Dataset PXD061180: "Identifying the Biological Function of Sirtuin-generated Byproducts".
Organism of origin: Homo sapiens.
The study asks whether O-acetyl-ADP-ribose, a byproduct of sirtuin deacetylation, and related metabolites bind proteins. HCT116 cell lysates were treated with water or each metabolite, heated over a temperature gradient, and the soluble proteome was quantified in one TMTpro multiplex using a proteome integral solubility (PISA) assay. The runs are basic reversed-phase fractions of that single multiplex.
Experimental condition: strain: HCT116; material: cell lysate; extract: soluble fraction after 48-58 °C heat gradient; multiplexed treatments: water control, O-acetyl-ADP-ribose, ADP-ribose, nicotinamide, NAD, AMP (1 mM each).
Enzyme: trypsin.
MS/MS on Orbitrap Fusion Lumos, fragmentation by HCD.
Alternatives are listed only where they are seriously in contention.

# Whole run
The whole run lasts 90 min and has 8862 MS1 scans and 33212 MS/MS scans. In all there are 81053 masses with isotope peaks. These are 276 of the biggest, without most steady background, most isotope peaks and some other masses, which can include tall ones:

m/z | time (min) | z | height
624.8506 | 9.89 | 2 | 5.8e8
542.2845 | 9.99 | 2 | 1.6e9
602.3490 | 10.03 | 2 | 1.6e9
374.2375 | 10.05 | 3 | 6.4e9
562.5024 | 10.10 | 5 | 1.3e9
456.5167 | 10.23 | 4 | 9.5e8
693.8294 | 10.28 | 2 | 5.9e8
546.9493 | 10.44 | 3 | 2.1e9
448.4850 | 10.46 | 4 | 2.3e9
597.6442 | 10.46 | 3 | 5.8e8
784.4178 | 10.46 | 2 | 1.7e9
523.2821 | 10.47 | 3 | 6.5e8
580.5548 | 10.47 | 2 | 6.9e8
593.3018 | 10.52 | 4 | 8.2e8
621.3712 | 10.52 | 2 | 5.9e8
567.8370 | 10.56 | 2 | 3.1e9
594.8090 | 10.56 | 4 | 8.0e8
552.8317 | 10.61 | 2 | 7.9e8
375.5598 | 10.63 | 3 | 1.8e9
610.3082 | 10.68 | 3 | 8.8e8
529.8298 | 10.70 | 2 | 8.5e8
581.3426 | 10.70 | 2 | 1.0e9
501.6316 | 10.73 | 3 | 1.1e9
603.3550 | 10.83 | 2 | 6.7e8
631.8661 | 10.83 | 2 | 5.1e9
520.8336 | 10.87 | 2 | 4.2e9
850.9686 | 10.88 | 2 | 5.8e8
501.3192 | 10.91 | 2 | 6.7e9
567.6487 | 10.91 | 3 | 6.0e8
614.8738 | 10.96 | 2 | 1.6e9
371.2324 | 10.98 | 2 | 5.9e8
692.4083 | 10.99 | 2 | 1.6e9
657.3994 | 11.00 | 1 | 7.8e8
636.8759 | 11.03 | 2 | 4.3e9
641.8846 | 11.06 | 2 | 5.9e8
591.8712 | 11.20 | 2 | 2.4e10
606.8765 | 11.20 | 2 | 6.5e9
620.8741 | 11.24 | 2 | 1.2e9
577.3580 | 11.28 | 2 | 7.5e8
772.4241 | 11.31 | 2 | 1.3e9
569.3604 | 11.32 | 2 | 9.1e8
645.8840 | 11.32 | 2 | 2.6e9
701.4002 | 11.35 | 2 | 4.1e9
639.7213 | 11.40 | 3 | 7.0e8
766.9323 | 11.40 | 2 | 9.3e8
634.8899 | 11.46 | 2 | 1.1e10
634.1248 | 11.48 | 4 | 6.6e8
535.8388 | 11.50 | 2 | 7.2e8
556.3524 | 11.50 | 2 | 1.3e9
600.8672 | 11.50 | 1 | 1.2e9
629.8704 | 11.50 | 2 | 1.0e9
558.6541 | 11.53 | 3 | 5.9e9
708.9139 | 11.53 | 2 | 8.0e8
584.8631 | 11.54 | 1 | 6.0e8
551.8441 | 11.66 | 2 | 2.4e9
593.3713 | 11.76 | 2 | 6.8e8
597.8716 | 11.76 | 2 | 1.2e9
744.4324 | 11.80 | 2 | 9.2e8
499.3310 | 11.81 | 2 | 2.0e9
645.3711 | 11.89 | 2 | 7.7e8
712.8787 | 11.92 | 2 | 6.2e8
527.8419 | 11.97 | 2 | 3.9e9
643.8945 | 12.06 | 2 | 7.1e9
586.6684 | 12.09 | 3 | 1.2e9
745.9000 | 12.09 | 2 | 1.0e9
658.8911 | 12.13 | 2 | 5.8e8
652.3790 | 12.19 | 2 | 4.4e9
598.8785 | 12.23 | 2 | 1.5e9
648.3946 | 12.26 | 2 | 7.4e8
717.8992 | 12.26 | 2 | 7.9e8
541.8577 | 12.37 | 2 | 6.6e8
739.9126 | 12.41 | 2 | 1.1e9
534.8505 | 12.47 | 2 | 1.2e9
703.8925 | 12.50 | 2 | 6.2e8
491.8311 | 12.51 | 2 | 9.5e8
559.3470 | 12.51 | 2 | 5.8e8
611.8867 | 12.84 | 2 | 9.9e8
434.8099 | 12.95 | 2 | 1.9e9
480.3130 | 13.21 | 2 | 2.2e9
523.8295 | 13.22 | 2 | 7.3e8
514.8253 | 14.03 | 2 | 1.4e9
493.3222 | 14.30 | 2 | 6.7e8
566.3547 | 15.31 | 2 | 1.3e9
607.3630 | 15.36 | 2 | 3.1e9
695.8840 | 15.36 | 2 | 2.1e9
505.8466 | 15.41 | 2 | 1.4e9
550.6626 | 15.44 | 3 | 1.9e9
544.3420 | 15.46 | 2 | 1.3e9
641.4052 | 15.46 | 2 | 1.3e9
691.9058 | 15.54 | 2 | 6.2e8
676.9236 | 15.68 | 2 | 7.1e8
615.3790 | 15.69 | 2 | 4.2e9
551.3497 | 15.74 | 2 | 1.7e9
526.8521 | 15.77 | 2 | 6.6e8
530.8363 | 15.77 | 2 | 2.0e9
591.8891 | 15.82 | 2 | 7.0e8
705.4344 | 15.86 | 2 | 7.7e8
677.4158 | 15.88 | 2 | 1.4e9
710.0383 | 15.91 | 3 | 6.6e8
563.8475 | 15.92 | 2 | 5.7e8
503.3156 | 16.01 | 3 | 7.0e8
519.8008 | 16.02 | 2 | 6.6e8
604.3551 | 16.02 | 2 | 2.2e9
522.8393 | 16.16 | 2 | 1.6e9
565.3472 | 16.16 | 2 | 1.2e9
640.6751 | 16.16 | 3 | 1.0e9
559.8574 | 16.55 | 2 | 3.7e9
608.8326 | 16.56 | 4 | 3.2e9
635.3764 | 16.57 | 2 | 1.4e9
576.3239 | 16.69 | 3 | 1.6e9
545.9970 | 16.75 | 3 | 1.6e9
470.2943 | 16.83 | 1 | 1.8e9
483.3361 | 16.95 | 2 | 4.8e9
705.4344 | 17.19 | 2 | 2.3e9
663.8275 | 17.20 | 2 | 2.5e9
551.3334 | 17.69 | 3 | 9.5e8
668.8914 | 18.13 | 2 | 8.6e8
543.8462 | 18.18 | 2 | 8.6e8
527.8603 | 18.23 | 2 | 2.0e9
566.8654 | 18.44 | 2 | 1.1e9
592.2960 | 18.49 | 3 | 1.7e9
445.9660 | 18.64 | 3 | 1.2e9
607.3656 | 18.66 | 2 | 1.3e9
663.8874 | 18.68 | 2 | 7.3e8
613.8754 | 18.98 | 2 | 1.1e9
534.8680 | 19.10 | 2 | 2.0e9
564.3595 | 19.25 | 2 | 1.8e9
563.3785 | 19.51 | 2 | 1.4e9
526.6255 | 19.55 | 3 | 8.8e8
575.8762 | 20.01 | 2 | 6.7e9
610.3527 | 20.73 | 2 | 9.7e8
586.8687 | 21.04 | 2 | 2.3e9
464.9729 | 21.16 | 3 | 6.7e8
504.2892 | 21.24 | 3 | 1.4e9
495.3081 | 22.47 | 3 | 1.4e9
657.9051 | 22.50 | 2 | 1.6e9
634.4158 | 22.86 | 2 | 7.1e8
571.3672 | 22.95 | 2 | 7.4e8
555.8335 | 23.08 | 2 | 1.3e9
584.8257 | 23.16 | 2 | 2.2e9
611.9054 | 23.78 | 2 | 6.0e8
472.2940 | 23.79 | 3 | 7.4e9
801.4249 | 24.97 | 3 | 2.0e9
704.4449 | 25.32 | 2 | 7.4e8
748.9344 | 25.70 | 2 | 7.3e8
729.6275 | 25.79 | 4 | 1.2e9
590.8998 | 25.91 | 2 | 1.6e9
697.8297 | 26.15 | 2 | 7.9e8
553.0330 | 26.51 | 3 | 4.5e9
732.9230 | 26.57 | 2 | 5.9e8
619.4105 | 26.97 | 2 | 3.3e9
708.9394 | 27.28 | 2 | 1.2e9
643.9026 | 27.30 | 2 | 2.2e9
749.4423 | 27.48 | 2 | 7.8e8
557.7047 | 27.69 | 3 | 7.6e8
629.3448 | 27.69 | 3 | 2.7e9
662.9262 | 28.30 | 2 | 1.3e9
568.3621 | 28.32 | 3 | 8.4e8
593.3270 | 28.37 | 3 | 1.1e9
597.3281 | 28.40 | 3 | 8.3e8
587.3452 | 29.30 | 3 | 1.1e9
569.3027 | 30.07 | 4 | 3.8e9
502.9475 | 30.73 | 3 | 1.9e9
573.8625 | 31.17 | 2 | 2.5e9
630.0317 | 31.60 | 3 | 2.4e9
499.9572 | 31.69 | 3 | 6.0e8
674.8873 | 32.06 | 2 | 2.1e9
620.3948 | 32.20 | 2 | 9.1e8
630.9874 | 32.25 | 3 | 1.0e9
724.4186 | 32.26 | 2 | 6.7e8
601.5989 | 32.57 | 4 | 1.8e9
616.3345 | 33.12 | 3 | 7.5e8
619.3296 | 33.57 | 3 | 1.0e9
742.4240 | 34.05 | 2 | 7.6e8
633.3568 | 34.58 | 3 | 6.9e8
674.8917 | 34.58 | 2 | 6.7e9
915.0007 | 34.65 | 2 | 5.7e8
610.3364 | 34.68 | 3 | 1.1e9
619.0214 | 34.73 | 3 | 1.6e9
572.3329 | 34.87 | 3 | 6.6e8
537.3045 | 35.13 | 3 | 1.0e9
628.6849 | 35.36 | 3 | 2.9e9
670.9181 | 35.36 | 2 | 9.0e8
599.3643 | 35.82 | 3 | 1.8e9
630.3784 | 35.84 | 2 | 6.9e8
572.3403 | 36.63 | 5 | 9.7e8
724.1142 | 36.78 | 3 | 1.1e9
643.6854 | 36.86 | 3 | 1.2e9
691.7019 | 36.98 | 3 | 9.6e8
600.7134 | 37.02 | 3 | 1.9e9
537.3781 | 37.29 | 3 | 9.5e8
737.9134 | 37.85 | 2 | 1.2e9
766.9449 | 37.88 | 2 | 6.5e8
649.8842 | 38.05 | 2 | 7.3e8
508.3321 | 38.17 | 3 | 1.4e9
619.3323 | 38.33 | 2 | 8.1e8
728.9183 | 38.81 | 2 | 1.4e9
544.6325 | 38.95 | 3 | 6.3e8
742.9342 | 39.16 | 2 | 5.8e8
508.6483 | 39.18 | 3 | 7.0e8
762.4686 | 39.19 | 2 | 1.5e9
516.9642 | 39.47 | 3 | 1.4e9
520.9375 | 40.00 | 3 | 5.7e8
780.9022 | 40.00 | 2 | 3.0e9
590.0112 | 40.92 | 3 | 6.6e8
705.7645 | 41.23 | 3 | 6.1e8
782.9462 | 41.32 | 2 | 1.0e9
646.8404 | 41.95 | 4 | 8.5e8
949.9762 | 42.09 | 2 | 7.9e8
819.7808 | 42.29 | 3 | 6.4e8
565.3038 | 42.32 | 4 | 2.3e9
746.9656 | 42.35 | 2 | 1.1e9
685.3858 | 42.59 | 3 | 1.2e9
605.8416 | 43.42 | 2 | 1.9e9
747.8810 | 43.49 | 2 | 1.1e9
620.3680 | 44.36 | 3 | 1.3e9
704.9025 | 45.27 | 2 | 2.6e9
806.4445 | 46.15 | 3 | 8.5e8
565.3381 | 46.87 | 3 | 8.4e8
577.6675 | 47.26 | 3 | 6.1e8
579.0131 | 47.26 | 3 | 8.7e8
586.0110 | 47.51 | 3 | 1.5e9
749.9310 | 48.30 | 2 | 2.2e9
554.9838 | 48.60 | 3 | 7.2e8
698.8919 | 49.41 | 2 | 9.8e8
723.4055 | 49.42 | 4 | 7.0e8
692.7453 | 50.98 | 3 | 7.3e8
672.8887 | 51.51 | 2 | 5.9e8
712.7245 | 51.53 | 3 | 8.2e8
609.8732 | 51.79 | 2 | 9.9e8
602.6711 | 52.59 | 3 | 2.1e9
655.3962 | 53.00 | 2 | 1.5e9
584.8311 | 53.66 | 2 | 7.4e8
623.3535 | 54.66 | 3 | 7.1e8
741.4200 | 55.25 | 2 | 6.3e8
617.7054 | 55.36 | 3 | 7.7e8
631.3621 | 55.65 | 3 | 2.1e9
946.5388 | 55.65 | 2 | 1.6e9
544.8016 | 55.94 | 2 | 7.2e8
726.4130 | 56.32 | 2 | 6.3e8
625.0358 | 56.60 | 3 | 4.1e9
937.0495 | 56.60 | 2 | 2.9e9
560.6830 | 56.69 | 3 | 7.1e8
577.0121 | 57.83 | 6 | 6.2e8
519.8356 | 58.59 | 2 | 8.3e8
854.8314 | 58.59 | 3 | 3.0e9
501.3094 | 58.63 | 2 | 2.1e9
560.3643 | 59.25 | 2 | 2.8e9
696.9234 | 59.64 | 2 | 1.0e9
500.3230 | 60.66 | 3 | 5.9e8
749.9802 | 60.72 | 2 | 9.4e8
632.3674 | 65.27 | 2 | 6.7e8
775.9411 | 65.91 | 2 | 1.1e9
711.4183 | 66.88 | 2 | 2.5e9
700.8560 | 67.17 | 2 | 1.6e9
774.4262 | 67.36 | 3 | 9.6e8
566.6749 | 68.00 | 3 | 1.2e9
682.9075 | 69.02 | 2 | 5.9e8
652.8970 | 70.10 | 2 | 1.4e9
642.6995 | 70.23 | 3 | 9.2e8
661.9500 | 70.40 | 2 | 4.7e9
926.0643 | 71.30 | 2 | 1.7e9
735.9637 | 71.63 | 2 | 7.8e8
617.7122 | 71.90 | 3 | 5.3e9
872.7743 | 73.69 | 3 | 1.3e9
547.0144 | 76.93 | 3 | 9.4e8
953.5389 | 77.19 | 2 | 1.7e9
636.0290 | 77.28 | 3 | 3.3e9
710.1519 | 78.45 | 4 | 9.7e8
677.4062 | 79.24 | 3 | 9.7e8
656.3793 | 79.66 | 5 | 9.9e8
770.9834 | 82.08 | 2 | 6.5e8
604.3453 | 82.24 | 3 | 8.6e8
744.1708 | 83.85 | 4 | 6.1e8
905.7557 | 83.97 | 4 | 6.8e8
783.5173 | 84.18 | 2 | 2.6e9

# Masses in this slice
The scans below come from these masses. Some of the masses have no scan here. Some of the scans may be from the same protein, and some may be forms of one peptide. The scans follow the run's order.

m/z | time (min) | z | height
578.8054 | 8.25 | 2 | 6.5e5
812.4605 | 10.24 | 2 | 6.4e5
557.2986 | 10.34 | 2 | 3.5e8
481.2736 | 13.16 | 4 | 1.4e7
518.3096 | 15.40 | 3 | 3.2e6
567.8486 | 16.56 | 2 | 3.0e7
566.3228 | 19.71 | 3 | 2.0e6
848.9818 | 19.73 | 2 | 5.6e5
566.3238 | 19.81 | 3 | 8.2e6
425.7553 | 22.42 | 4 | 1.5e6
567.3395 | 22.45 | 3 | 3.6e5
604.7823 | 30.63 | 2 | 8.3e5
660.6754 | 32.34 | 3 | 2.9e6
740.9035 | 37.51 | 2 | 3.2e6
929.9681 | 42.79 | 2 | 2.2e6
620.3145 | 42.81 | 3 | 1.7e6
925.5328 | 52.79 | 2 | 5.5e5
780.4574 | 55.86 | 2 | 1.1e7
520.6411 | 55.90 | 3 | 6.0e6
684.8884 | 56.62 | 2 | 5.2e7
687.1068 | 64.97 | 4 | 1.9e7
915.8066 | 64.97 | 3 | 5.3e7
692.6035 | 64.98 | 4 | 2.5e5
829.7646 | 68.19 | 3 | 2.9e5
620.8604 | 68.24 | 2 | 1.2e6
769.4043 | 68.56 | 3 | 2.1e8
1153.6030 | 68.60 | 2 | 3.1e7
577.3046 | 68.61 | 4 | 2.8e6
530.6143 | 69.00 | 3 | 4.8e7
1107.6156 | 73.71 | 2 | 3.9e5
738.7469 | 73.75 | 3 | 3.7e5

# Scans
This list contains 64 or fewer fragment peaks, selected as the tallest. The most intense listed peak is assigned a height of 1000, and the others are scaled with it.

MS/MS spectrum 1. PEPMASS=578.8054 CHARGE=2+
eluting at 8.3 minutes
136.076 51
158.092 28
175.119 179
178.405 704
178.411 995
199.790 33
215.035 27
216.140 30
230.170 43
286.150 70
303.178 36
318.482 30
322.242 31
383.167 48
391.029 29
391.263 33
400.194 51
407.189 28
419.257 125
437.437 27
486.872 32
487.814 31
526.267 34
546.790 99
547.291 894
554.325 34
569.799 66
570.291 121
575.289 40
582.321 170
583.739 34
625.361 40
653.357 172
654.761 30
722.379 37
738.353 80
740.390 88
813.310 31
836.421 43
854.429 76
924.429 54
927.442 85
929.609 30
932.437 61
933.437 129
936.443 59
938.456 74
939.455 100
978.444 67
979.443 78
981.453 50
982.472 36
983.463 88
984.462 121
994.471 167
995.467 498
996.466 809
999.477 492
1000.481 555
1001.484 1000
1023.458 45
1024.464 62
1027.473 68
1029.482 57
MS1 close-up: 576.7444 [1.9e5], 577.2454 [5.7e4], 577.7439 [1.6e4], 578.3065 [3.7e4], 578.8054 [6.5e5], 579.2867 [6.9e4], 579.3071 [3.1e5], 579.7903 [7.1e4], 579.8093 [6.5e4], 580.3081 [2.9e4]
Fragment assignments:
175.119	y1+ +R
303.178	y2+ +Q
575.289	y5+ +ASN
738.353	y6+ +Y
419.257	b1+ +[TMTpro]-N
582.321	b2+ +Y
653.357	b3+ +A
740.390	b4+ +S
854.429	b5+ +N
158.092	y1-NH3+
286.150	y2-NH3+
400.194	y3-NH3+
722.379	b4-H2O+
836.421	b5-H2O+
391.263	a1+
554.325	a2+
625.361	a3+
569.799	p-H2O++
570.291	p-NH3++
136.076	imm Y
Rank 1: [TMTpro]-NYASNQR [very strong]

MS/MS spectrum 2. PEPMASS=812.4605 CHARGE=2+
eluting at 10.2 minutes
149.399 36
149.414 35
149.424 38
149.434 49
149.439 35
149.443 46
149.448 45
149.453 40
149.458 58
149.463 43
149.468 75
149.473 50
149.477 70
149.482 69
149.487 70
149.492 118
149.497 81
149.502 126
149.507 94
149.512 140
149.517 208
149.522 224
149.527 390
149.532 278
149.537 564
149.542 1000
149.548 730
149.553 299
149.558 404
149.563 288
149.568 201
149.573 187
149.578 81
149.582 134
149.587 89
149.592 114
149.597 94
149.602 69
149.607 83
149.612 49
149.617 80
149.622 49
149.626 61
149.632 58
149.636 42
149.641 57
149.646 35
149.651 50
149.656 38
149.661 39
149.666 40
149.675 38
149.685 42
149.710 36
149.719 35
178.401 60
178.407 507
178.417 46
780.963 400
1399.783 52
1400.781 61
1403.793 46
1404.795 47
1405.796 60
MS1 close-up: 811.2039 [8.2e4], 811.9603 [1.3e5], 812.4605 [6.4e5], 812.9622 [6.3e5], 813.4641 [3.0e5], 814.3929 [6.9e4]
Fragment assignments: no ion series assigned
Rank 1: [TMTpro]-M[Oxidation]LQHAASNK[TMTpro] [weak]

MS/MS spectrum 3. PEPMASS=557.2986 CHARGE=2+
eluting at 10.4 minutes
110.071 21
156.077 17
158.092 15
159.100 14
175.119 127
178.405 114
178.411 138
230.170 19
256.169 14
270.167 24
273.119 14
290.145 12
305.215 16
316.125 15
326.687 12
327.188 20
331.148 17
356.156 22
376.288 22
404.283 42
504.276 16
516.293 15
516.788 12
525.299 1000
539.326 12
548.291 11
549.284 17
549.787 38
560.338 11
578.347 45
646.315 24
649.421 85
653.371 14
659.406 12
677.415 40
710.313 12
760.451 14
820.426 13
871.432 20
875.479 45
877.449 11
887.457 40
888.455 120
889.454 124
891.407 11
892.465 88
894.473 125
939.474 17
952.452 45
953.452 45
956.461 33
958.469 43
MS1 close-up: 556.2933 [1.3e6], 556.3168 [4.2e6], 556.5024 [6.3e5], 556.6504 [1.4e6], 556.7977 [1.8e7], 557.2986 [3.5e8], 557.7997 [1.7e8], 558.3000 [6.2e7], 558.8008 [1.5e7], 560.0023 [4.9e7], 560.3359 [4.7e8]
Fragment assignments:
175.119	y1+ +R
290.145	y2+ +D
710.313	y6+
404.283	b1+ +[TMTpro]-V
578.347	b3+ +SS
677.415	b4+ +V
939.474	b6+ +M[Oxidation]D
158.092	y1-NH3+
273.119	y2-NH3+
646.315	y6-CH4SO+
560.338	b3-H2O+
659.406	b4-H2O+
760.451	b5-CH4SO+
875.479	b6-CH4SO+
376.288	a1+
649.421	a4+
525.299	p-CH4SO++
548.291	p-H2O++
305.215	whole tag
Rank 1: [TMTpro]-VSSVM[Oxidation]DR [strong]

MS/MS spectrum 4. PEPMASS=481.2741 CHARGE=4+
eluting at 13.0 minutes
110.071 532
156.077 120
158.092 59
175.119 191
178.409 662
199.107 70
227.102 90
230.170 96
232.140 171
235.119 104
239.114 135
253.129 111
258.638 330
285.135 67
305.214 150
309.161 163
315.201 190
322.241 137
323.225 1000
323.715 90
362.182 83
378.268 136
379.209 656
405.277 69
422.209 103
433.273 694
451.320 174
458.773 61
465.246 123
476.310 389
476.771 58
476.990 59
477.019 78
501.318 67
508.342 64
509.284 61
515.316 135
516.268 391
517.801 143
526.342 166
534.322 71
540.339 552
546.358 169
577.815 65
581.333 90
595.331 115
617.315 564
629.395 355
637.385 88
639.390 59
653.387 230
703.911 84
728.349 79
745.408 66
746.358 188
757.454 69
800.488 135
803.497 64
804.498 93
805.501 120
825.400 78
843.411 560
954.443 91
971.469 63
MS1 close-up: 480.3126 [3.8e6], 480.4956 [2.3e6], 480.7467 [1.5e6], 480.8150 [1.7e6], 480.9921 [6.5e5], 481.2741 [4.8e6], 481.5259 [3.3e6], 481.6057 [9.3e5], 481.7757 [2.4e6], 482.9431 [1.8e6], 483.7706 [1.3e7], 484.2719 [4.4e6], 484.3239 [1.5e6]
Fragment assignments: no ion series assigned
Rank 1: unknown

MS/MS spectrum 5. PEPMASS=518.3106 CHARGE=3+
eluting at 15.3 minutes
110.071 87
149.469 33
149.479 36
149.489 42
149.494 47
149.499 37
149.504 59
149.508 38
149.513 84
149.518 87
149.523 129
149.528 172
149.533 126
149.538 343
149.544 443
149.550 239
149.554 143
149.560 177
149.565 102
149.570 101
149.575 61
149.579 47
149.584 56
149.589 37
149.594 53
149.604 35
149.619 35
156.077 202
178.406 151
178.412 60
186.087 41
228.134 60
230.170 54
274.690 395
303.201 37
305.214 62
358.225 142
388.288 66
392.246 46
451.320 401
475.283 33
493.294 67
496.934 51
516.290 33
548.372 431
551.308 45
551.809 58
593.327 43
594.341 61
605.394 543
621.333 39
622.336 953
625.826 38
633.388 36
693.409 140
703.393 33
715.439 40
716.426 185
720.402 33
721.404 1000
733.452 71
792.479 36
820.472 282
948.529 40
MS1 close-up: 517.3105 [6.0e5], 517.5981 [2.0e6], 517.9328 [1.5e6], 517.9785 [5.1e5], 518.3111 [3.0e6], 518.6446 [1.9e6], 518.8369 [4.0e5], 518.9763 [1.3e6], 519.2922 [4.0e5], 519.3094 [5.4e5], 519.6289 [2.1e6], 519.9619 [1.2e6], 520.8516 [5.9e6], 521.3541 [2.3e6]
Fragment assignments:
451.320	y1+ +K[TMTpro]
548.372	y2+ +P
274.690	y2++
605.394	y3+ +G
303.201	y3++
733.452	y4+ +Q
392.246	b1+ +[TMTpro]-S
493.294	b2+ +T
622.336	b3+ +E
721.404	b4+ +V
820.472	b5+ +V
948.529	b6+ +Q
715.439	y4-H2O+
716.426	y4-NH3+
475.283	b2-H2O+
703.393	b4-H2O+
594.341	a3+
693.409	a4+
792.479	a5+
186.087	int(QG)
228.134	int(VQ)
305.214	whole tag
Rank 1: [TMTpro]-STEVVQGPK[TMTpro] [very strong]

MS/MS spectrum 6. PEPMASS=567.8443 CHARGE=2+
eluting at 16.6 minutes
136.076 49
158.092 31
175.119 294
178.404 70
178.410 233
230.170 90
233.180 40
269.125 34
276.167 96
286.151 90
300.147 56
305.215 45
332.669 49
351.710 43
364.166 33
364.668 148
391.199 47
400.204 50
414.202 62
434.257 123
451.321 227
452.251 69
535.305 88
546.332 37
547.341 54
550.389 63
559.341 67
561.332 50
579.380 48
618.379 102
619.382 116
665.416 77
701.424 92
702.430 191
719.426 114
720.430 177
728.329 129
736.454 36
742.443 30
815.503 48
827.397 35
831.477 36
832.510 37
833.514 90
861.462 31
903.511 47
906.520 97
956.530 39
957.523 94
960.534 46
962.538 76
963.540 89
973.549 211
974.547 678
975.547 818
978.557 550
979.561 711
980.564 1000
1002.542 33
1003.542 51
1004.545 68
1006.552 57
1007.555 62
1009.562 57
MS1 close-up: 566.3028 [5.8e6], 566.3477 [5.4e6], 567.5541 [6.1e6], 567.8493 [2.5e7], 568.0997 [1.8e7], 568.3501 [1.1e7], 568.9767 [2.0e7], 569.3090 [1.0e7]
Fragment assignments:
175.119	y1+ +R
701.424	y6+
434.257	b1+ +[TMTpro]-E
547.341	b2+ +L
618.379	b3+ +A
719.426	b4+ +T
832.510	b5+ +L
158.092	y1-NH3+
286.151	y2-NH3+
305.215	whole tag
Rank 1: [TMTpro]-ELATLQR [strong]

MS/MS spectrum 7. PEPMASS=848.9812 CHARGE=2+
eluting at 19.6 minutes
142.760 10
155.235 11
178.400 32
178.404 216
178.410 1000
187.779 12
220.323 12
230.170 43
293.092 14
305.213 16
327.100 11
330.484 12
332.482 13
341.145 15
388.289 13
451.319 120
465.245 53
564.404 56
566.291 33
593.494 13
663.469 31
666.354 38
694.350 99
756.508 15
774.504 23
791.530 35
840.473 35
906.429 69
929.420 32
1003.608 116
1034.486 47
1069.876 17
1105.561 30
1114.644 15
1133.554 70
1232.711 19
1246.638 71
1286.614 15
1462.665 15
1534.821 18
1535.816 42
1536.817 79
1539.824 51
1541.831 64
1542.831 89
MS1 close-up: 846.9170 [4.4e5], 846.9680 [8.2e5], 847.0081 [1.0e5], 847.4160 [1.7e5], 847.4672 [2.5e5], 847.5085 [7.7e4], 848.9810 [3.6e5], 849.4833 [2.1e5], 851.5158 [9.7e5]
Fragment assignments:
451.319	y1+ +K[TMTpro]
564.404	y2+ +I
663.469	y3+ +V
791.530	y4+ +Q
1003.608	y6+ +PD
1232.711	y8+ +TQ
465.245	b1+ +[TMTpro]-C[Carbamidomethyl]
566.291	b2+ +T
694.350	b3+ +Q
906.429	b5+ +PD
1034.486	b6+ +Q
1133.554	b7+ +V
1246.638	b8+ +I
774.504	y4-NH3+
1114.644	y7-NH3+
666.354	a3+
1105.561	a7+
840.473	p-NH3++
341.145	int(QPD)
305.213	whole tag
Rank 1: [TMTpro]-C[Carbamidomethyl]TQPDQVIK[TMTpro] [very strong]

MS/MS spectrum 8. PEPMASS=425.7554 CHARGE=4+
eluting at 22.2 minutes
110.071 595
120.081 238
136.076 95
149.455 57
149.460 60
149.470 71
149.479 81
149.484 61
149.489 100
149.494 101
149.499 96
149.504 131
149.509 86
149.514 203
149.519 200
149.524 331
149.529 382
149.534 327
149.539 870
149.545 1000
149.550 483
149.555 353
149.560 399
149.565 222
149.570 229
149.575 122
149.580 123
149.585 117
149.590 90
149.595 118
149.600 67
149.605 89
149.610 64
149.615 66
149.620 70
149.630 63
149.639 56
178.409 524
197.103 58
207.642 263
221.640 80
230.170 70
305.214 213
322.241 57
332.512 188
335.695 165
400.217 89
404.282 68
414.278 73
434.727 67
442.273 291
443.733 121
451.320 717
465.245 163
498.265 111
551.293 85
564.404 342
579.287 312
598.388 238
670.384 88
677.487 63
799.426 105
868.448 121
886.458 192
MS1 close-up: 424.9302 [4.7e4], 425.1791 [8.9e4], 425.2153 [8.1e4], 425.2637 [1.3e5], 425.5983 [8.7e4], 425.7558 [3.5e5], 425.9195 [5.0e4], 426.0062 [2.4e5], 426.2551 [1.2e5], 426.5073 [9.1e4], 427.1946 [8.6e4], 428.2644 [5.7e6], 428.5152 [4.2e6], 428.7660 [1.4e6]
Fragment assignments:
451.320	y1+ +K[TMTpro]
564.404	y2+ +L
677.487	y3+ +L
442.273	b1+ +[TMTpro]-H
221.640	b1++
670.384	b3+ +LD
335.695	b3++
799.426	b4+ +E
400.217	b4++
886.458	b5+ +S
443.733	b5++
868.448	b5-H2O+
434.727	b5-H2O++
414.278	a1+
110.071	imm H
305.214	whole tag
Rank 1: [TMTpro]-HLDESHLLK[TMTpro] [very strong]

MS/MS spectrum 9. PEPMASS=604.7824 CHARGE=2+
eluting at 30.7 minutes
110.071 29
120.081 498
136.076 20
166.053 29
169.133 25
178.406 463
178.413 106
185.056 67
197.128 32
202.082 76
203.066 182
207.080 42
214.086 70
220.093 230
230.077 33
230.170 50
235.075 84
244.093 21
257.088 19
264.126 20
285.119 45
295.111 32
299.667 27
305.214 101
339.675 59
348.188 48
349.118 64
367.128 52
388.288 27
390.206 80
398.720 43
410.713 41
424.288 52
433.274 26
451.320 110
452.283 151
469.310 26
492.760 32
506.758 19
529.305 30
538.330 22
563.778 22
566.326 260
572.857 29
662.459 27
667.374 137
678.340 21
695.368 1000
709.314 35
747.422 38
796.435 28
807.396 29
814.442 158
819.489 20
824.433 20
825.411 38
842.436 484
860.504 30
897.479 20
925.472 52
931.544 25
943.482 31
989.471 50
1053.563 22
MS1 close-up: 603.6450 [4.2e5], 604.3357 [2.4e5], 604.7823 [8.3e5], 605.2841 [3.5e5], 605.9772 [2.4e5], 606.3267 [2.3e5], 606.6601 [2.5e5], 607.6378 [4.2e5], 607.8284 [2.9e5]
Fragment assignments:
220.093	y2+ +SN
367.128	y3+ +M[Oxidation]
452.283	b1+ +[TMTpro]-F
566.326	b2+ +N
695.368	b3+ +E
842.436	b4+ +F
989.471	b5+ +M[Oxidation]
202.082	y2-H2O+
203.066	y2-NH3+
349.118	y3-H2O+
678.340	b3-NH3+
824.433	b4-H2O+
825.411	b4-NH3+
925.472	b5-CH4SO+
424.288	a1+
538.330	a2+
667.374	a3+
814.442	a4+
207.080	int(M[Oxidation]S-CO)
235.075	int(M[Oxidation]S)
244.093	int(NE)
295.111	int(FM[Oxidation])
120.081	imm F
305.214	whole tag
Rank 1: [TMTpro]-FNEFM[Oxidation]SN [very strong]

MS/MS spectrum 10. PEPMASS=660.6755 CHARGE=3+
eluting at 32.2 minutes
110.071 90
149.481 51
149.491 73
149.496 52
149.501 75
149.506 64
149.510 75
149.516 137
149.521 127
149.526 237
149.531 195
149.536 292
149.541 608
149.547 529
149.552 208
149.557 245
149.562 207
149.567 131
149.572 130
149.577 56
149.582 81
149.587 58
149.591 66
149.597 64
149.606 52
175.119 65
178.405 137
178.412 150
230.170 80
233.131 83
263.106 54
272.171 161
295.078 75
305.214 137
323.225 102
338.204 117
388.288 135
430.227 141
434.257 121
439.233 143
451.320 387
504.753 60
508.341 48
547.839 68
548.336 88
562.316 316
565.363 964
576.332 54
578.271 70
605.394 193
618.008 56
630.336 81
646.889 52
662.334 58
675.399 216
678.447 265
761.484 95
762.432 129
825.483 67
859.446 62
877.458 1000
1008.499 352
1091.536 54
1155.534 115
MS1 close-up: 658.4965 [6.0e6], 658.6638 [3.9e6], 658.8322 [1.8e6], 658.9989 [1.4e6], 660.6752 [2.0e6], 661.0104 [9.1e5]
Fragment assignments:
451.320	y1+ +K[TMTpro]
565.363	y2+ +N
678.447	y3+ +I
825.483	y4+ +M[Oxidation]
434.257	b1+ +[TMTpro]-E
562.316	b2+ +Q
675.399	b3+ +L
762.432	b4+ +S
877.458	b5+ +D
1008.499	b6+ +M
1155.534	b7+ +M[Oxidation]
548.336	y2-NH3+
761.484	y4-CH4SO+
859.446	b5-H2O+
1091.536	b7-CH4SO+
305.214	whole tag
Rank 1: [TMTpro]-EQLSDMM[Oxidation]M[Oxidation]INK[TMTpro] [very strong]

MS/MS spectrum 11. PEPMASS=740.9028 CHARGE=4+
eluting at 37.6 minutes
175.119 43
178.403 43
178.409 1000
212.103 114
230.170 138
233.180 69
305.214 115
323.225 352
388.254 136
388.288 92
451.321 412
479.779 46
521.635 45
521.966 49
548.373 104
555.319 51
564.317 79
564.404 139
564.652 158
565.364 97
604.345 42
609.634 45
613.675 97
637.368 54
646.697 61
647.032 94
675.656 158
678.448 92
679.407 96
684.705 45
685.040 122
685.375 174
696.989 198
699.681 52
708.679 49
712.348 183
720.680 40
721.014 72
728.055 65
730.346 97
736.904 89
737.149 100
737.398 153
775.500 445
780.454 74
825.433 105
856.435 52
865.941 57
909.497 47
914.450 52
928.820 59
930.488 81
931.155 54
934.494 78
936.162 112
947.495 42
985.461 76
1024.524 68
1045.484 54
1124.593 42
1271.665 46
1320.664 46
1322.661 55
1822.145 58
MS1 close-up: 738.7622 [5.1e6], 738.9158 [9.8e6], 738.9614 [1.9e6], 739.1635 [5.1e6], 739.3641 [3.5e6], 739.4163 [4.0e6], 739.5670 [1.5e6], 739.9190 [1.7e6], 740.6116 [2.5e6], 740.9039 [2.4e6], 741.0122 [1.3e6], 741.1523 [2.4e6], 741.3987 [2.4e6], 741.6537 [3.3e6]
Fragment assignments: no ion series assigned
Rank 1: unknown

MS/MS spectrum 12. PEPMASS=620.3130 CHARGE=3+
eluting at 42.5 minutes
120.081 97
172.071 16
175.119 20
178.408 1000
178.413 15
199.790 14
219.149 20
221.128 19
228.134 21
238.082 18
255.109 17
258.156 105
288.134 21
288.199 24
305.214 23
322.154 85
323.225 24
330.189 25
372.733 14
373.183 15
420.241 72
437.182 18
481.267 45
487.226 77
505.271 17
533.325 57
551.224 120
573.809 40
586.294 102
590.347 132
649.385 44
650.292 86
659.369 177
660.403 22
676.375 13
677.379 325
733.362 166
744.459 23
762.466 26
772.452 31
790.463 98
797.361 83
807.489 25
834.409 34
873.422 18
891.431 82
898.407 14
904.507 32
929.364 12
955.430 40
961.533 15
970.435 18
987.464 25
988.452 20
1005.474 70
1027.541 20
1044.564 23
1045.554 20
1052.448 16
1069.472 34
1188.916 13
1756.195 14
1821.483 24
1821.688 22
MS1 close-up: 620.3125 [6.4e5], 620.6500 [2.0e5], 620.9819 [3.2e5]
Fragment assignments:
175.119	y1+ +R
322.154	y2+ +M[Oxidation]
437.182	y3+ +D
551.224	y4+ +N
650.292	y5+ +V
797.361	y6+ +F
898.407	y7+ +T
955.430	y8+ +G
1069.472	y9+ +N
420.241	b1+ +[TMTpro]-D
533.325	b2+ +L
590.347	b3+ +G
677.379	b4+ +S
790.463	b5+ +L
904.507	b6+ +N
961.533	b7+ +G
258.156	y2-CH4SO+
373.183	y3-CH4SO+
487.226	y4-CH4SO+
586.294	y5-CH4SO+
733.362	y6-CH4SO+
834.409	y7-CH4SO+
891.431	y8-CH4SO+
1005.474	y9-CH4SO+
1052.448	y9-NH3+
659.369	b4-H2O+
772.452	b5-H2O+
1044.564	b8-H2O+
1045.554	b8-NH3+
649.385	a4+
762.466	a5+
172.071	int(NG)
228.134	int(LN)
120.081	imm F
305.214	whole tag
Rank 1: [TMTpro]-DLGSLNGTFVNDM[Oxidation]R [very strong]

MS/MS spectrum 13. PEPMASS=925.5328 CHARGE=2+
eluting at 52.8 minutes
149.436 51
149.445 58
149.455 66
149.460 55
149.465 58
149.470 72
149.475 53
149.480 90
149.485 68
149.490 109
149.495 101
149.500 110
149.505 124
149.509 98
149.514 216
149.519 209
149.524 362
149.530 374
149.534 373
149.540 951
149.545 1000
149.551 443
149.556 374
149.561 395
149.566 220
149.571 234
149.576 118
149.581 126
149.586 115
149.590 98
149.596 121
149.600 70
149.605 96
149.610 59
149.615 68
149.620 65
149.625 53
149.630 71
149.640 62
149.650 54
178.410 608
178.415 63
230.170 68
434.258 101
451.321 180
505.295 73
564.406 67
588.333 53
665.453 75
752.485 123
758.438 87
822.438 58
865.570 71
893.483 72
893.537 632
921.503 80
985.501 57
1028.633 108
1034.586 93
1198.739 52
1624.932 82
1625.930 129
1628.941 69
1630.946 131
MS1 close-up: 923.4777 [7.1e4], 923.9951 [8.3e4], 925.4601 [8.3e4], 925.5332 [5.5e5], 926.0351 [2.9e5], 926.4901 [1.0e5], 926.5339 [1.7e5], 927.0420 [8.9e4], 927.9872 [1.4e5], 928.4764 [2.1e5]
Fragment assignments:
451.321	y1+ +K[TMTpro]
564.406	y2+ +L
665.453	y3+ +T
752.485	y4+ +S
865.570	y5+ +I
1028.633	y6+ +Y
1198.739	y8+ +GI
434.258	b1+ +[TMTpro]-E
505.295	b2+ +A
822.438	b5+ +M[Oxidation]GI
985.501	b6+ +Y
588.333	b3-CH4SO+
758.438	b5-CH4SO+
921.503	b6-CH4SO+
1034.586	b7-CH4SO+
893.537	p-CH4SO++
Rank 1: [TMTpro]-EAM[Oxidation]GIYISTLK[TMTpro] [strong]

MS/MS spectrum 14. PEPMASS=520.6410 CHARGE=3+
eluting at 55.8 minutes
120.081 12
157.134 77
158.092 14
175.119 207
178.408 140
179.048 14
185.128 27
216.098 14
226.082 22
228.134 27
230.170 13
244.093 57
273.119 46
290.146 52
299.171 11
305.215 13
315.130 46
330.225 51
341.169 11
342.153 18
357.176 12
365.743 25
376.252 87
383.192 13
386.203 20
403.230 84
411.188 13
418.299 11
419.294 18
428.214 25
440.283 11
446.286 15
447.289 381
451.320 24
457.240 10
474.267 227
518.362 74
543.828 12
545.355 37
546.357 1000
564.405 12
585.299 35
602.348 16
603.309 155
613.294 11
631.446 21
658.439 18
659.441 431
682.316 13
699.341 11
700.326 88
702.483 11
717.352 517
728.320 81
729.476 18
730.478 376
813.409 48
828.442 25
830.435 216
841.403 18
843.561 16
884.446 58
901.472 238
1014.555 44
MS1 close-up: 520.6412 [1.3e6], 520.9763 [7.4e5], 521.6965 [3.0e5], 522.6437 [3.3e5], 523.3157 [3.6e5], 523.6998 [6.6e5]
Fragment assignments:
175.119	y1+ +R
290.146	y2+ +D
403.230	y3+ +I
474.267	y4+ +A
603.309	y5+ +E
717.352	y6+ +N
830.435	y7+ +I
901.472	y8+ +A
1014.555	y9+ +I
376.252	b1+ +[TMTpro]-A
447.289	b2+ +A
546.357	b3+ +V
659.441	b4+ +I
730.478	b5+ +A
843.561	b6+ +I
158.092	y1-NH3+
273.119	y2-NH3+
386.203	y3-NH3+
457.240	y4-NH3+
585.299	y5-H2O+
699.341	y6-H2O+
700.326	y6-NH3+
813.409	y7-NH3+
884.446	y8-NH3+
419.294	a2+
518.362	a3+
631.446	a4+
702.483	a5+
157.134	int(IA-CO)
185.128	int(IA)
216.098	int(NE-CO)
226.082	int(NE-H2O)
228.134	int(IN)
244.093	int(NE)
299.171	int(AIN)
315.130	int(NEA)
357.176	int(INE)
428.214	int(AINE)
305.215	whole tag
Rank 1: [TMTpro]-AAVIAINEAIDR [very strong]

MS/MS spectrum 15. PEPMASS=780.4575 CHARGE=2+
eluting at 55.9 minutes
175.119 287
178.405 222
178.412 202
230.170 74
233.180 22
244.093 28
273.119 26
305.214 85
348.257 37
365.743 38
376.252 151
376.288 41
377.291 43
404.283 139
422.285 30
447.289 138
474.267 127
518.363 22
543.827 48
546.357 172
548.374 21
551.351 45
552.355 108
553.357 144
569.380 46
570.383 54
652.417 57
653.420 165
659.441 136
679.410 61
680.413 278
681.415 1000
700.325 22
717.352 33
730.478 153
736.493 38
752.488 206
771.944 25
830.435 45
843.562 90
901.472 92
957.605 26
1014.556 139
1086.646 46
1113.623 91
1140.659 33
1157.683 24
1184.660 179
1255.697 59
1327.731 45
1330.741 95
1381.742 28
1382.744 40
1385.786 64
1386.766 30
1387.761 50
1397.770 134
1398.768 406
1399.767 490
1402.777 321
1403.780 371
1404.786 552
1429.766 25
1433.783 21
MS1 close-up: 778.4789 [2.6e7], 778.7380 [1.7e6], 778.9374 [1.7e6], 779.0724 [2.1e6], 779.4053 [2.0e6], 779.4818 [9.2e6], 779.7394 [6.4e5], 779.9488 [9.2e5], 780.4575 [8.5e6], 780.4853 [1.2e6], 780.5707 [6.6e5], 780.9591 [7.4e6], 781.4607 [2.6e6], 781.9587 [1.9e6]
Same neutral mass as scan 14, in a different charge state and at about the same time. Recurring here: scan 14's b5+, b6+, y1+, y4+, y6+, y7+, y8+ and y9+.
Fragment assignments:
175.119	y1+ +R
474.267	y4+ +AID
717.352	y6+ +NE
830.435	y7+ +I
901.472	y8+ +A
1014.556	y9+ +I
1113.623	y10+ +V
1184.660	y11+ +A
376.252	b1+ +[TMTpro]-A
447.289	b2+ +A
546.357	b3+ +V
659.441	b4+ +I
730.478	b5+ +A
843.562	b6+ +I
957.605	b7+ +N
1086.646	b8+ +E
1157.683	b9+ +A
1385.786	b11+ +ID
273.119	y2-NH3+
700.325	y6-NH3+
1140.659	b9-NH3+
348.257	a1+
518.363	a3+
771.944	p-NH3++
305.214	whole tag
Rank 1: [TMTpro]-AAVIAINEAIDR [very strong]

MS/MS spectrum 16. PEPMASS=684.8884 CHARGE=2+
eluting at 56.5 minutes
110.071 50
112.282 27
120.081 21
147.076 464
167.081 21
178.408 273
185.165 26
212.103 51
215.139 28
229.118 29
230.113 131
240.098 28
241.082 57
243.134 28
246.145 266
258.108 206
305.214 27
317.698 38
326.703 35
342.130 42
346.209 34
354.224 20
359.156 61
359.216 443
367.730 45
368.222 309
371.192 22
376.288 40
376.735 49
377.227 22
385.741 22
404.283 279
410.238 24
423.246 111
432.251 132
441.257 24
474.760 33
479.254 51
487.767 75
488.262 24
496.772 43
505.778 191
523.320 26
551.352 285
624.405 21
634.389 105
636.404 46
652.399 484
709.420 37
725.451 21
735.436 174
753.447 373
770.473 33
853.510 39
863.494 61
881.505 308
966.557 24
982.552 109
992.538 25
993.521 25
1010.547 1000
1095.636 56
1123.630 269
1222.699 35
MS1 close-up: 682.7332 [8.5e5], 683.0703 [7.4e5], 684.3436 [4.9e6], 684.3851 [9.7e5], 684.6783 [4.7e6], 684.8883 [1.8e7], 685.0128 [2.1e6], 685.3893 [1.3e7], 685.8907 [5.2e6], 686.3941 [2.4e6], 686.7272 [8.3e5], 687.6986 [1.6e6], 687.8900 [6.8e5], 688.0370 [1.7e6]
Fragment assignments:
147.076	y1+ +Q
246.145	y2+ +V
404.283	b1+ +[TMTpro]-V
551.352	b2+ +F
652.399	b3+ +T
753.447	b4+ +T
881.505	b5+ +Q
1010.547	b6+ +E
1123.630	b7+ +L
1222.699	b8+ +V
229.118	y2-NH3+
634.389	b3-H2O+
735.436	b4-H2O+
863.494	b5-H2O+
992.538	b6-H2O+
993.521	b6-NH3+
376.288	a1+
624.405	a3+
725.451	a4+
853.510	a5+
982.552	a6+
1095.636	a7+
212.103	int(TQ-H2O)
215.139	int(EL-CO)
230.113	int(TQ)
240.098	int(QE-H2O)
243.134	int(EL)
258.108	int(QE)
359.156	int(TQE)
371.192	int(QEL)
120.081	imm F
305.214	whole tag
Rank 1: [TMTpro]-VFTTQELVQ [very strong]

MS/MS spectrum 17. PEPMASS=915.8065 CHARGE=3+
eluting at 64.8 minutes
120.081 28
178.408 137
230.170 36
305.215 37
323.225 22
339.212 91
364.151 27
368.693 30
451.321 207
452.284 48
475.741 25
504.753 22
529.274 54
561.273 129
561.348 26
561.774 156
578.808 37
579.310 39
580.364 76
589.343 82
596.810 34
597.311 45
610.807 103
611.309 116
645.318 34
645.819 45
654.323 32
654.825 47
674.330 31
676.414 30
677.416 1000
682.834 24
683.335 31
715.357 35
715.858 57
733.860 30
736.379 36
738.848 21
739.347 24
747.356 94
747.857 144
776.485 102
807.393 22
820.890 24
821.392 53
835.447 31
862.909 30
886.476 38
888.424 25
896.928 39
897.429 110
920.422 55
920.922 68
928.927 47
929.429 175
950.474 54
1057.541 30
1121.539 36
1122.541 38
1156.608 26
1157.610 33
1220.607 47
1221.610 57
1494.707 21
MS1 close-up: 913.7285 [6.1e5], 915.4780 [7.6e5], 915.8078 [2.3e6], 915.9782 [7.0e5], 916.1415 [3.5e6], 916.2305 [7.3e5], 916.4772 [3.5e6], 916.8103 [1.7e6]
Fragment assignments:
451.321	y1+ +K[TMTpro]
580.364	y2+ +E
677.416	y3+ +P
339.212	y3++
776.485	y4+ +V
452.284	b1+ +[TMTpro]-F
589.343	b2+ +H
736.379	b3+ +M[Oxidation]
368.693	b3++
835.447	b4+ +V
950.474	b5+ +D
475.741	b5++
1121.539	b7+ +GN
561.273	b7++
1220.607	b8+ +V
610.807	b8++
654.323	b9++ +S
682.834	b10++ +G
747.356	b11++ +E
820.890	b12++ +F
928.927	b14++ +TD
886.476	b5-CH4SO+
1057.541	b7-CH4SO+
1156.608	b8-CH4SO+
645.318	b9-H2O++
738.848	b11-NH3++
920.422	b14-NH3++
561.348	a2+
364.151	int(FTD)
120.081	imm F
305.215	whole tag
561.774	b7++ M+1
611.309	b8++ M+1
645.819	b9-H2O++ M+1
654.825	b9++ M+1
683.335	b10++ M+1
739.347	b11-NH3++ M+1
747.857	b11++ M+1
920.922	b14-NH3++ M+1
1122.541	b7+ M+1
1157.610	b8-CH4SO+ M+1
1221.610	b8+ M+1
Rank 1: [TMTpro]-FHM[Oxidation]VDGNVSGEFTDLVPEK[TMTpro] [very strong]

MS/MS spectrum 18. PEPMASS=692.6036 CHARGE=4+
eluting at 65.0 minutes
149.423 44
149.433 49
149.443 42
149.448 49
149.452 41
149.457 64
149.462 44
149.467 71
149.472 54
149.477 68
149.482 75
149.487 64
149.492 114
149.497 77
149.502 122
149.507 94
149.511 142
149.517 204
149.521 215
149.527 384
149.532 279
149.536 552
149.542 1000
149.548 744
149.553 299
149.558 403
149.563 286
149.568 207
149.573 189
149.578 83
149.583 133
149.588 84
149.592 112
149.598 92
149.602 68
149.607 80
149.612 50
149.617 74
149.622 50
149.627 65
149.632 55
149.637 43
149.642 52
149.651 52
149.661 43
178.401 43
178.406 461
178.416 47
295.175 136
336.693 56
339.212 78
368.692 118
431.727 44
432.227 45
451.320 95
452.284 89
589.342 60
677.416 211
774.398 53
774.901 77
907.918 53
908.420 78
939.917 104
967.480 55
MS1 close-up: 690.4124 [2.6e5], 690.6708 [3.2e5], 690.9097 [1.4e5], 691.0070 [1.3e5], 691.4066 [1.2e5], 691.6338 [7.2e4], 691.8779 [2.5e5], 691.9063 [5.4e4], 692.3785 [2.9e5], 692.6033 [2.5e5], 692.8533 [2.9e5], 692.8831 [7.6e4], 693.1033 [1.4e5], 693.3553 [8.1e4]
Fragment assignments:
451.320	y1+ +K[TMTpro]
677.416	y3+ +PE
339.212	y3++
774.398	y11++
452.284	b1+ +[TMTpro]-F
589.342	b2+ +H
295.175	b2++
368.692	b3++ +M[Oxidation]
939.917	b14++
774.901	y11++ M+1
Rank 1: [TMTpro]-FHM[Oxidation]VDGNVSGEFTDLVPEK[TMTpro] with a sodium ion in place of a proton (+21.982 Da) (unlocalised) [very weak]

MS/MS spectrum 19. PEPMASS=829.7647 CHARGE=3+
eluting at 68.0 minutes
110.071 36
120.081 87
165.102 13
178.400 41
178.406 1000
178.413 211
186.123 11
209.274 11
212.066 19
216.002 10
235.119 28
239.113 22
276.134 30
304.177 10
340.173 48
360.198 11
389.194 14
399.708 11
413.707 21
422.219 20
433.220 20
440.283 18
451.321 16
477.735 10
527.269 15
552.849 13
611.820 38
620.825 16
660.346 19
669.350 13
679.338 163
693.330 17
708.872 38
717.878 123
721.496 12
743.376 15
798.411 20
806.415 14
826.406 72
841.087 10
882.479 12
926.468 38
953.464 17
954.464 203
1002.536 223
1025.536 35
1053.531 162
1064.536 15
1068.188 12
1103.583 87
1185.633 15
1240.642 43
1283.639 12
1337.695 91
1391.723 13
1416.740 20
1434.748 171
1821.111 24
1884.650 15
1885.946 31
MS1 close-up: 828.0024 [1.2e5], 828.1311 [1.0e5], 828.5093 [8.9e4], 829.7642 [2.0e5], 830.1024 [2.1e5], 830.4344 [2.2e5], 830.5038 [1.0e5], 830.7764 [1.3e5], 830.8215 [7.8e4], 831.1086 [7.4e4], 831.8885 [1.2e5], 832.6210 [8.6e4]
Fragment assignments:
360.198	y4+
693.330	y7+ +FGE
806.415	y8+ +I
1002.536	y10+ +PV
1103.583	y11+ +T
1240.642	y12+ +H
620.825	y12++
1337.695	y13+ +P
669.350	y13++
1434.748	y14+ +P
717.878	y14++
679.338	b4+
826.406	b5+ +F
954.464	b6+ +Q
1053.531	b7+ +V
743.376	b11++
1064.536	b17++
611.820	y12-H2O++
660.346	y13-H2O++
1416.740	y14-H2O+
708.872	y14-H2O++
798.411	a5+
926.468	a6+
1025.536	a7+
235.119	int(PH)
239.113	int(HT)
276.134	int(FQ)
433.220	int(PPHT)
110.071	imm H
120.081	imm F
Rank 1: [TMTpro]-GN[Ammonia-loss]GYFQVPPHTPVIFGEAGGR [moderate]

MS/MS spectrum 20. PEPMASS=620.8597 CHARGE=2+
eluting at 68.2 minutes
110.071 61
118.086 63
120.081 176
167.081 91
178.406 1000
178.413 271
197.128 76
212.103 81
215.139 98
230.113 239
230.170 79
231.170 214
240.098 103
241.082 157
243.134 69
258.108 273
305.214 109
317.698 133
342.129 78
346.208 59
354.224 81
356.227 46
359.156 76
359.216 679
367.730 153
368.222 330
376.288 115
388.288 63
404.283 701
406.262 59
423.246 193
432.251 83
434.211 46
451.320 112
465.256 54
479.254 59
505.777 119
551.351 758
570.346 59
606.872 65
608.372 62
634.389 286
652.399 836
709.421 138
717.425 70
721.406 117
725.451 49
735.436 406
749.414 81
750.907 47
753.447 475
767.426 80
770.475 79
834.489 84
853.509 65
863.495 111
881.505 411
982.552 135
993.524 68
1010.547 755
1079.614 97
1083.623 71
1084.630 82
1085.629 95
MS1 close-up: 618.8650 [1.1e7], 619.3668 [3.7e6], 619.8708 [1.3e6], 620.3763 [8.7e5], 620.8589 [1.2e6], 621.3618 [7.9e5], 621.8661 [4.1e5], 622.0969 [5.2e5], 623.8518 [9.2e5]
Against scan 16, the neutral mass is about 128.06 Da lighter. The peaks in common include scan 16's b1+, b2+, b3+, b4+, b5+ and b6+. Shifted by that mass: that scan's y2+ to 118.086 (y1+ here).
Fragment assignments:
118.086	y1+ +V
231.170	y2+ +L
404.283	b1+ +[TMTpro]-V
551.351	b2+ +F
652.399	b3+ +T
753.447	b4+ +T
881.505	b5+ +Q
1010.547	b6+ +E
634.389	b3-H2O+
735.436	b4-H2O+
863.495	b5-H2O+
993.524	b6-NH3+
376.288	a1+
725.451	a4+
853.509	a5+
982.552	a6+
212.103	int(TQ-H2O)
215.139	int(EL-CO)
230.113	int(TQ)
240.098	int(QE-H2O)
243.134	int(EL)
258.108	int(QE)
359.156	int(TQE)
120.081	imm F
305.214	whole tag
Rank 1: [TMTpro]-VFTTQELV [very strong]

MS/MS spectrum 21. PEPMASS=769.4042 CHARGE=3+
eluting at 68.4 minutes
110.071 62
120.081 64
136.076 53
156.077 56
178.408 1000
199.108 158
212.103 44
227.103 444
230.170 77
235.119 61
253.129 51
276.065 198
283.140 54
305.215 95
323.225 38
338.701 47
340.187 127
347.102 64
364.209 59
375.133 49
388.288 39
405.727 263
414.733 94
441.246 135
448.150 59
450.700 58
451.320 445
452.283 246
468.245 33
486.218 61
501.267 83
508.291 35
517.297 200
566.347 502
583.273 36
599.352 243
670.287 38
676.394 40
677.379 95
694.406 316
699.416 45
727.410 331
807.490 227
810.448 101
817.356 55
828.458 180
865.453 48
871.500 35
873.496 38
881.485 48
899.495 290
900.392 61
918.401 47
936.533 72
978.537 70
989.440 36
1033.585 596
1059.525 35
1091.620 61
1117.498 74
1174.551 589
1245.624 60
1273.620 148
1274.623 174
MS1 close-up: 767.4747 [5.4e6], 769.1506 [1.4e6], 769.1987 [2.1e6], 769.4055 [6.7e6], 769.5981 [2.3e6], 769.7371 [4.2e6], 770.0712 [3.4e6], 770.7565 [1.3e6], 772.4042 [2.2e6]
Fragment assignments:
451.320	y1+ +K[TMTpro]
566.347	y2+ +D
694.406	y3+ +Q
807.490	y4+ +L
936.533	y5+ +E
1033.585	y6+ +P
517.297	y6++
452.283	b1+ +[TMTpro]-F
599.352	b2+ +F
727.410	b3+ +Q
828.458	b4+ +T
899.495	b5+ +A
1059.525	b6+ +C[Carbamidomethyl]
1174.551	b7+ +D
1273.620	b8+ +V
676.394	y3-H2O+
677.379	y3-NH3+
338.701	y3-H2O++
508.291	y6-H2O++
810.448	b4-H2O+
881.485	b5-H2O+
699.416	a3+
871.500	a5+
1245.624	a8+
199.108	int(PE-CO)
227.103	int(PE)
276.065	int(C[Carbamidomethyl]D)
340.187	int(PEL)
347.102	int(AC[Carbamidomethyl]D)
375.133	int(C[Carbamidomethyl]DV)
448.150	int(TAC[Carbamidomethyl]D)
468.245	int(PELQ)
486.218	int(ELQD)
583.273	int(PELQD)
120.081	imm F
305.215	whole tag
1274.623	b8+ M+1
Rank 1: [TMTpro]-FFQTAC[Carbamidomethyl]DVPELQDK[TMTpro] [very strong]

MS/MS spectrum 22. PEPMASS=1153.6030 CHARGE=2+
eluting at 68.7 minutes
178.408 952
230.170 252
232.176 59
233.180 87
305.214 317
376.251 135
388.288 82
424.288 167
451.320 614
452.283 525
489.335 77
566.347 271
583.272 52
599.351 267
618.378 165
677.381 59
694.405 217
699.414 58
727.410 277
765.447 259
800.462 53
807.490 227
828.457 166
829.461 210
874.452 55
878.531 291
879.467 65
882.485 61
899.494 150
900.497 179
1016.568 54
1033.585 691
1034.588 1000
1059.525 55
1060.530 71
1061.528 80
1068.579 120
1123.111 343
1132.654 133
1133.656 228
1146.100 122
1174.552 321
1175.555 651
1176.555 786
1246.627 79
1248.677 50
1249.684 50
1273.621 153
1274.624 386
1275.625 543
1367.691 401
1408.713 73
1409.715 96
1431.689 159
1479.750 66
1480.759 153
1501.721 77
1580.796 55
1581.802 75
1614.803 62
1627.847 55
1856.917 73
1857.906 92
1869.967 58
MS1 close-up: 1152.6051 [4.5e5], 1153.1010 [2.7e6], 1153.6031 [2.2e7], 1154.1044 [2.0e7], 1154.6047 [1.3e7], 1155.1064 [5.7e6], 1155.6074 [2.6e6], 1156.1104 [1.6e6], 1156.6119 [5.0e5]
Same neutral mass as scan 21, in a different charge state and at about the same time. Shared peaks include scan 21's b6+, b7+, b8+, y1+, y2+, y3+, y4+ and y6+.
Fragment assignments:
451.320	y1+ +K[TMTpro]
566.347	y2+ +D
694.405	y3+ +Q
807.490	y4+ +L
1033.585	y6+ +PE
1132.654	y7+ +V
452.283	b1+ +[TMTpro]-F
599.351	b2+ +F
727.410	b3+ +Q
828.457	b4+ +T
899.494	b5+ +A
1059.525	b6+ +C[Carbamidomethyl]
1174.552	b7+ +D
1273.621	b8+ +V
677.381	y3-NH3+
424.288	a1+
699.414	a3+
800.462	a4+
583.272	int(PELQD)
305.214	whole tag
1060.530	b6+ M+1
1061.528	b6+ M+2
Rank 1: [TMTpro]-FFQTAC[Carbamidomethyl]DVPELQDK[TMTpro] [very strong]

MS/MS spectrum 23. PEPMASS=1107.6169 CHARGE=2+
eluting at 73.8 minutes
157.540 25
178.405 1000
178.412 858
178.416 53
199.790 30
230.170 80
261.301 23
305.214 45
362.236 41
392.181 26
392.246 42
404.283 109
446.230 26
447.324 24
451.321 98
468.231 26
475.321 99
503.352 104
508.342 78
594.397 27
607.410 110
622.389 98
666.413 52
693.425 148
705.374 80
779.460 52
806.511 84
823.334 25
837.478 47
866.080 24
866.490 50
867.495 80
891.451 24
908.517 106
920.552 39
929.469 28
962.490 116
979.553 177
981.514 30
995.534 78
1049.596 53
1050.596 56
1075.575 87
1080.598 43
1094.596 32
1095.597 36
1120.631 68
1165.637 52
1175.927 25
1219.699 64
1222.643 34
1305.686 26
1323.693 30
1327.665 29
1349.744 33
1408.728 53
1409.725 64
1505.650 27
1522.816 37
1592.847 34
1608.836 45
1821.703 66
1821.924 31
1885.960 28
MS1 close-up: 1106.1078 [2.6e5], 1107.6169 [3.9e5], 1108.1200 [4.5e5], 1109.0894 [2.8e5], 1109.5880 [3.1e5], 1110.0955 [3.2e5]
Fragment assignments:
451.321	y1+ +K[TMTpro]
508.342	y2+ +G
607.410	y3+ +V
779.460	y5+ +GD
866.490	y6+ +S
995.534	y7+ +E
1094.596	y8+ +V
1165.637	y9+ +A
1408.728	y11+ +NE
1592.847	y13+ +AI
362.236	b1+ +[TMTpro]-G
475.321	b2+ +I
622.389	b3+ +F
693.425	b4+ +A
806.511	b5+ +I
920.552	b6+ +N
1049.596	b7+ +E
1120.631	b8+ +A
1219.699	b9+ +V
447.324	a2+
594.397	a3+
305.214	whole tag
1050.596	b7+ M+1
1095.597	y8+ M+1
1409.725	y11+ M+1
Rank 1: [TMTpro]-GIFAINEAVESGDVGK[TMTpro] [very strong]

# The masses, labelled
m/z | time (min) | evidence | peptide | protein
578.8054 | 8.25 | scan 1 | [TMTpro]-NYASNQR | IQGAP1 (or a close relative)
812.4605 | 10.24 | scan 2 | [TMTpro]-M[Oxidation]LQHAASNK[TMTpro] (uncertain) | IQGAP1, if the peptide is right
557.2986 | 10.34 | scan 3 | [TMTpro]-VSSVM[Oxidation]DR | CHMP1A
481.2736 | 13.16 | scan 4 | no label | -
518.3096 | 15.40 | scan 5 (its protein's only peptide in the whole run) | [TMTpro]-STEVVQGPK[TMTpro] | CRYBG2 (rests on one peptide)
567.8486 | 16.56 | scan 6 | [TMTpro]-ELATLQR | IQGAP1
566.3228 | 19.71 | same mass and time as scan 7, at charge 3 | [TMTpro]-C[Carbamidomethyl]TQPDQVIK[TMTpro] | WDR48
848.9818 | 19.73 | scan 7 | [TMTpro]-C[Carbamidomethyl]TQPDQVIK[TMTpro] | WDR48
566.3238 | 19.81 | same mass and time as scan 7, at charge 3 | [TMTpro]-C[Carbamidomethyl]TQPDQVIK[TMTpro] | WDR48
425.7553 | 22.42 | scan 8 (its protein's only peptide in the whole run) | [TMTpro]-HLDESHLLK[TMTpro] | KDM3A (rests on one peptide)
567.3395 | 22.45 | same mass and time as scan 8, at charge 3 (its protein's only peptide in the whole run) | [TMTpro]-HLDESHLLK[TMTpro] | KDM3A (rests on one peptide)
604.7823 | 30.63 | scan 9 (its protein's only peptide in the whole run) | [TMTpro]-FNEFM[Oxidation]SN | PIP4K2B (rests on one peptide)
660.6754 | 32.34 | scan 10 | [TMTpro]-EQLSDMM[Oxidation]M[Oxidation]INK[TMTpro] | IQGAP1
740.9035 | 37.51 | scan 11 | no label | -
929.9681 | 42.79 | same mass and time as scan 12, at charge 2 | [TMTpro]-DLGSLNGTFVNDM[Oxidation]R | CEP170B
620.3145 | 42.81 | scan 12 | [TMTpro]-DLGSLNGTFVNDM[Oxidation]R | CEP170B
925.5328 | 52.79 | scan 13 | [TMTpro]-EAM[Oxidation]GIYISTLK[TMTpro] | AHSA1
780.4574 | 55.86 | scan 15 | [TMTpro]-AAVIAINEAIDR | IQGAP1
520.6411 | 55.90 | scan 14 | [TMTpro]-AAVIAINEAIDR | IQGAP1
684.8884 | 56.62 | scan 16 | [TMTpro]-VFTTQELVQ | AHSA1
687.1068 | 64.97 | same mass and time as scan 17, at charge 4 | [TMTpro]-FHM[Oxidation]VDGNVSGEFTDLVPEK[TMTpro] | AHSA1
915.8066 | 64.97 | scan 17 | [TMTpro]-FHM[Oxidation]VDGNVSGEFTDLVPEK[TMTpro] | AHSA1
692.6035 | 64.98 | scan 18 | [TMTpro]-FHM[Oxidation]VDGNVSGEFTDLVPEK[TMTpro], carrying a sodium ion in place of a proton (+21.982 Da) at an undetermined site (only a guess) | AHSA1, if the peptide is right
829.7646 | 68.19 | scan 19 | [TMTpro]-GN[Ammonia-loss]GYFQVPPHTPVIFGEAGGR (uncertain) | WDR48, if the peptide is right
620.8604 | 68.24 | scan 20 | [TMTpro]-VFTTQELV | AHSA1
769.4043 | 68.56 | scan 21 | [TMTpro]-FFQTAC[Carbamidomethyl]DVPELQDK[TMTpro] | IQGAP1
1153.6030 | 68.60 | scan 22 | [TMTpro]-FFQTAC[Carbamidomethyl]DVPELQDK[TMTpro] | IQGAP1
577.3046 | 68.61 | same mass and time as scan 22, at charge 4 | [TMTpro]-FFQTAC[Carbamidomethyl]DVPELQDK[TMTpro] | IQGAP1
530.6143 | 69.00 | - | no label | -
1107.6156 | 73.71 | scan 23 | [TMTpro]-GIFAINEAVESGDVGK[TMTpro] | IQGAP1
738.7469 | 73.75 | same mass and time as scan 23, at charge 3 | [TMTpro]-GIFAINEAVESGDVGK[TMTpro] | IQGAP1

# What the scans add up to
- Scans 1, 6, 10, 14, 15, 21, 22 and 23: 6 peptides of Ras GTPase-activating-like protein IQGAP1 (IQGAP1, P46940). These scans cover residues 219-230, 432-438, 626-641, 943-953, 1011-1017 and 1265-1278 of its 1657 residues. 1 of the peptides could also come from a close relative. Scan 2 may belong here too.
- Scans 13, 16, 17 and 20: 4 peptides of Activator of 90 kDa heat shock protein ATPase homolog 1 (AHSA1, O95433). These scans cover residues 146-156, 225-233 and 250-268 of its 338 residues. Scan 18 may belong here too.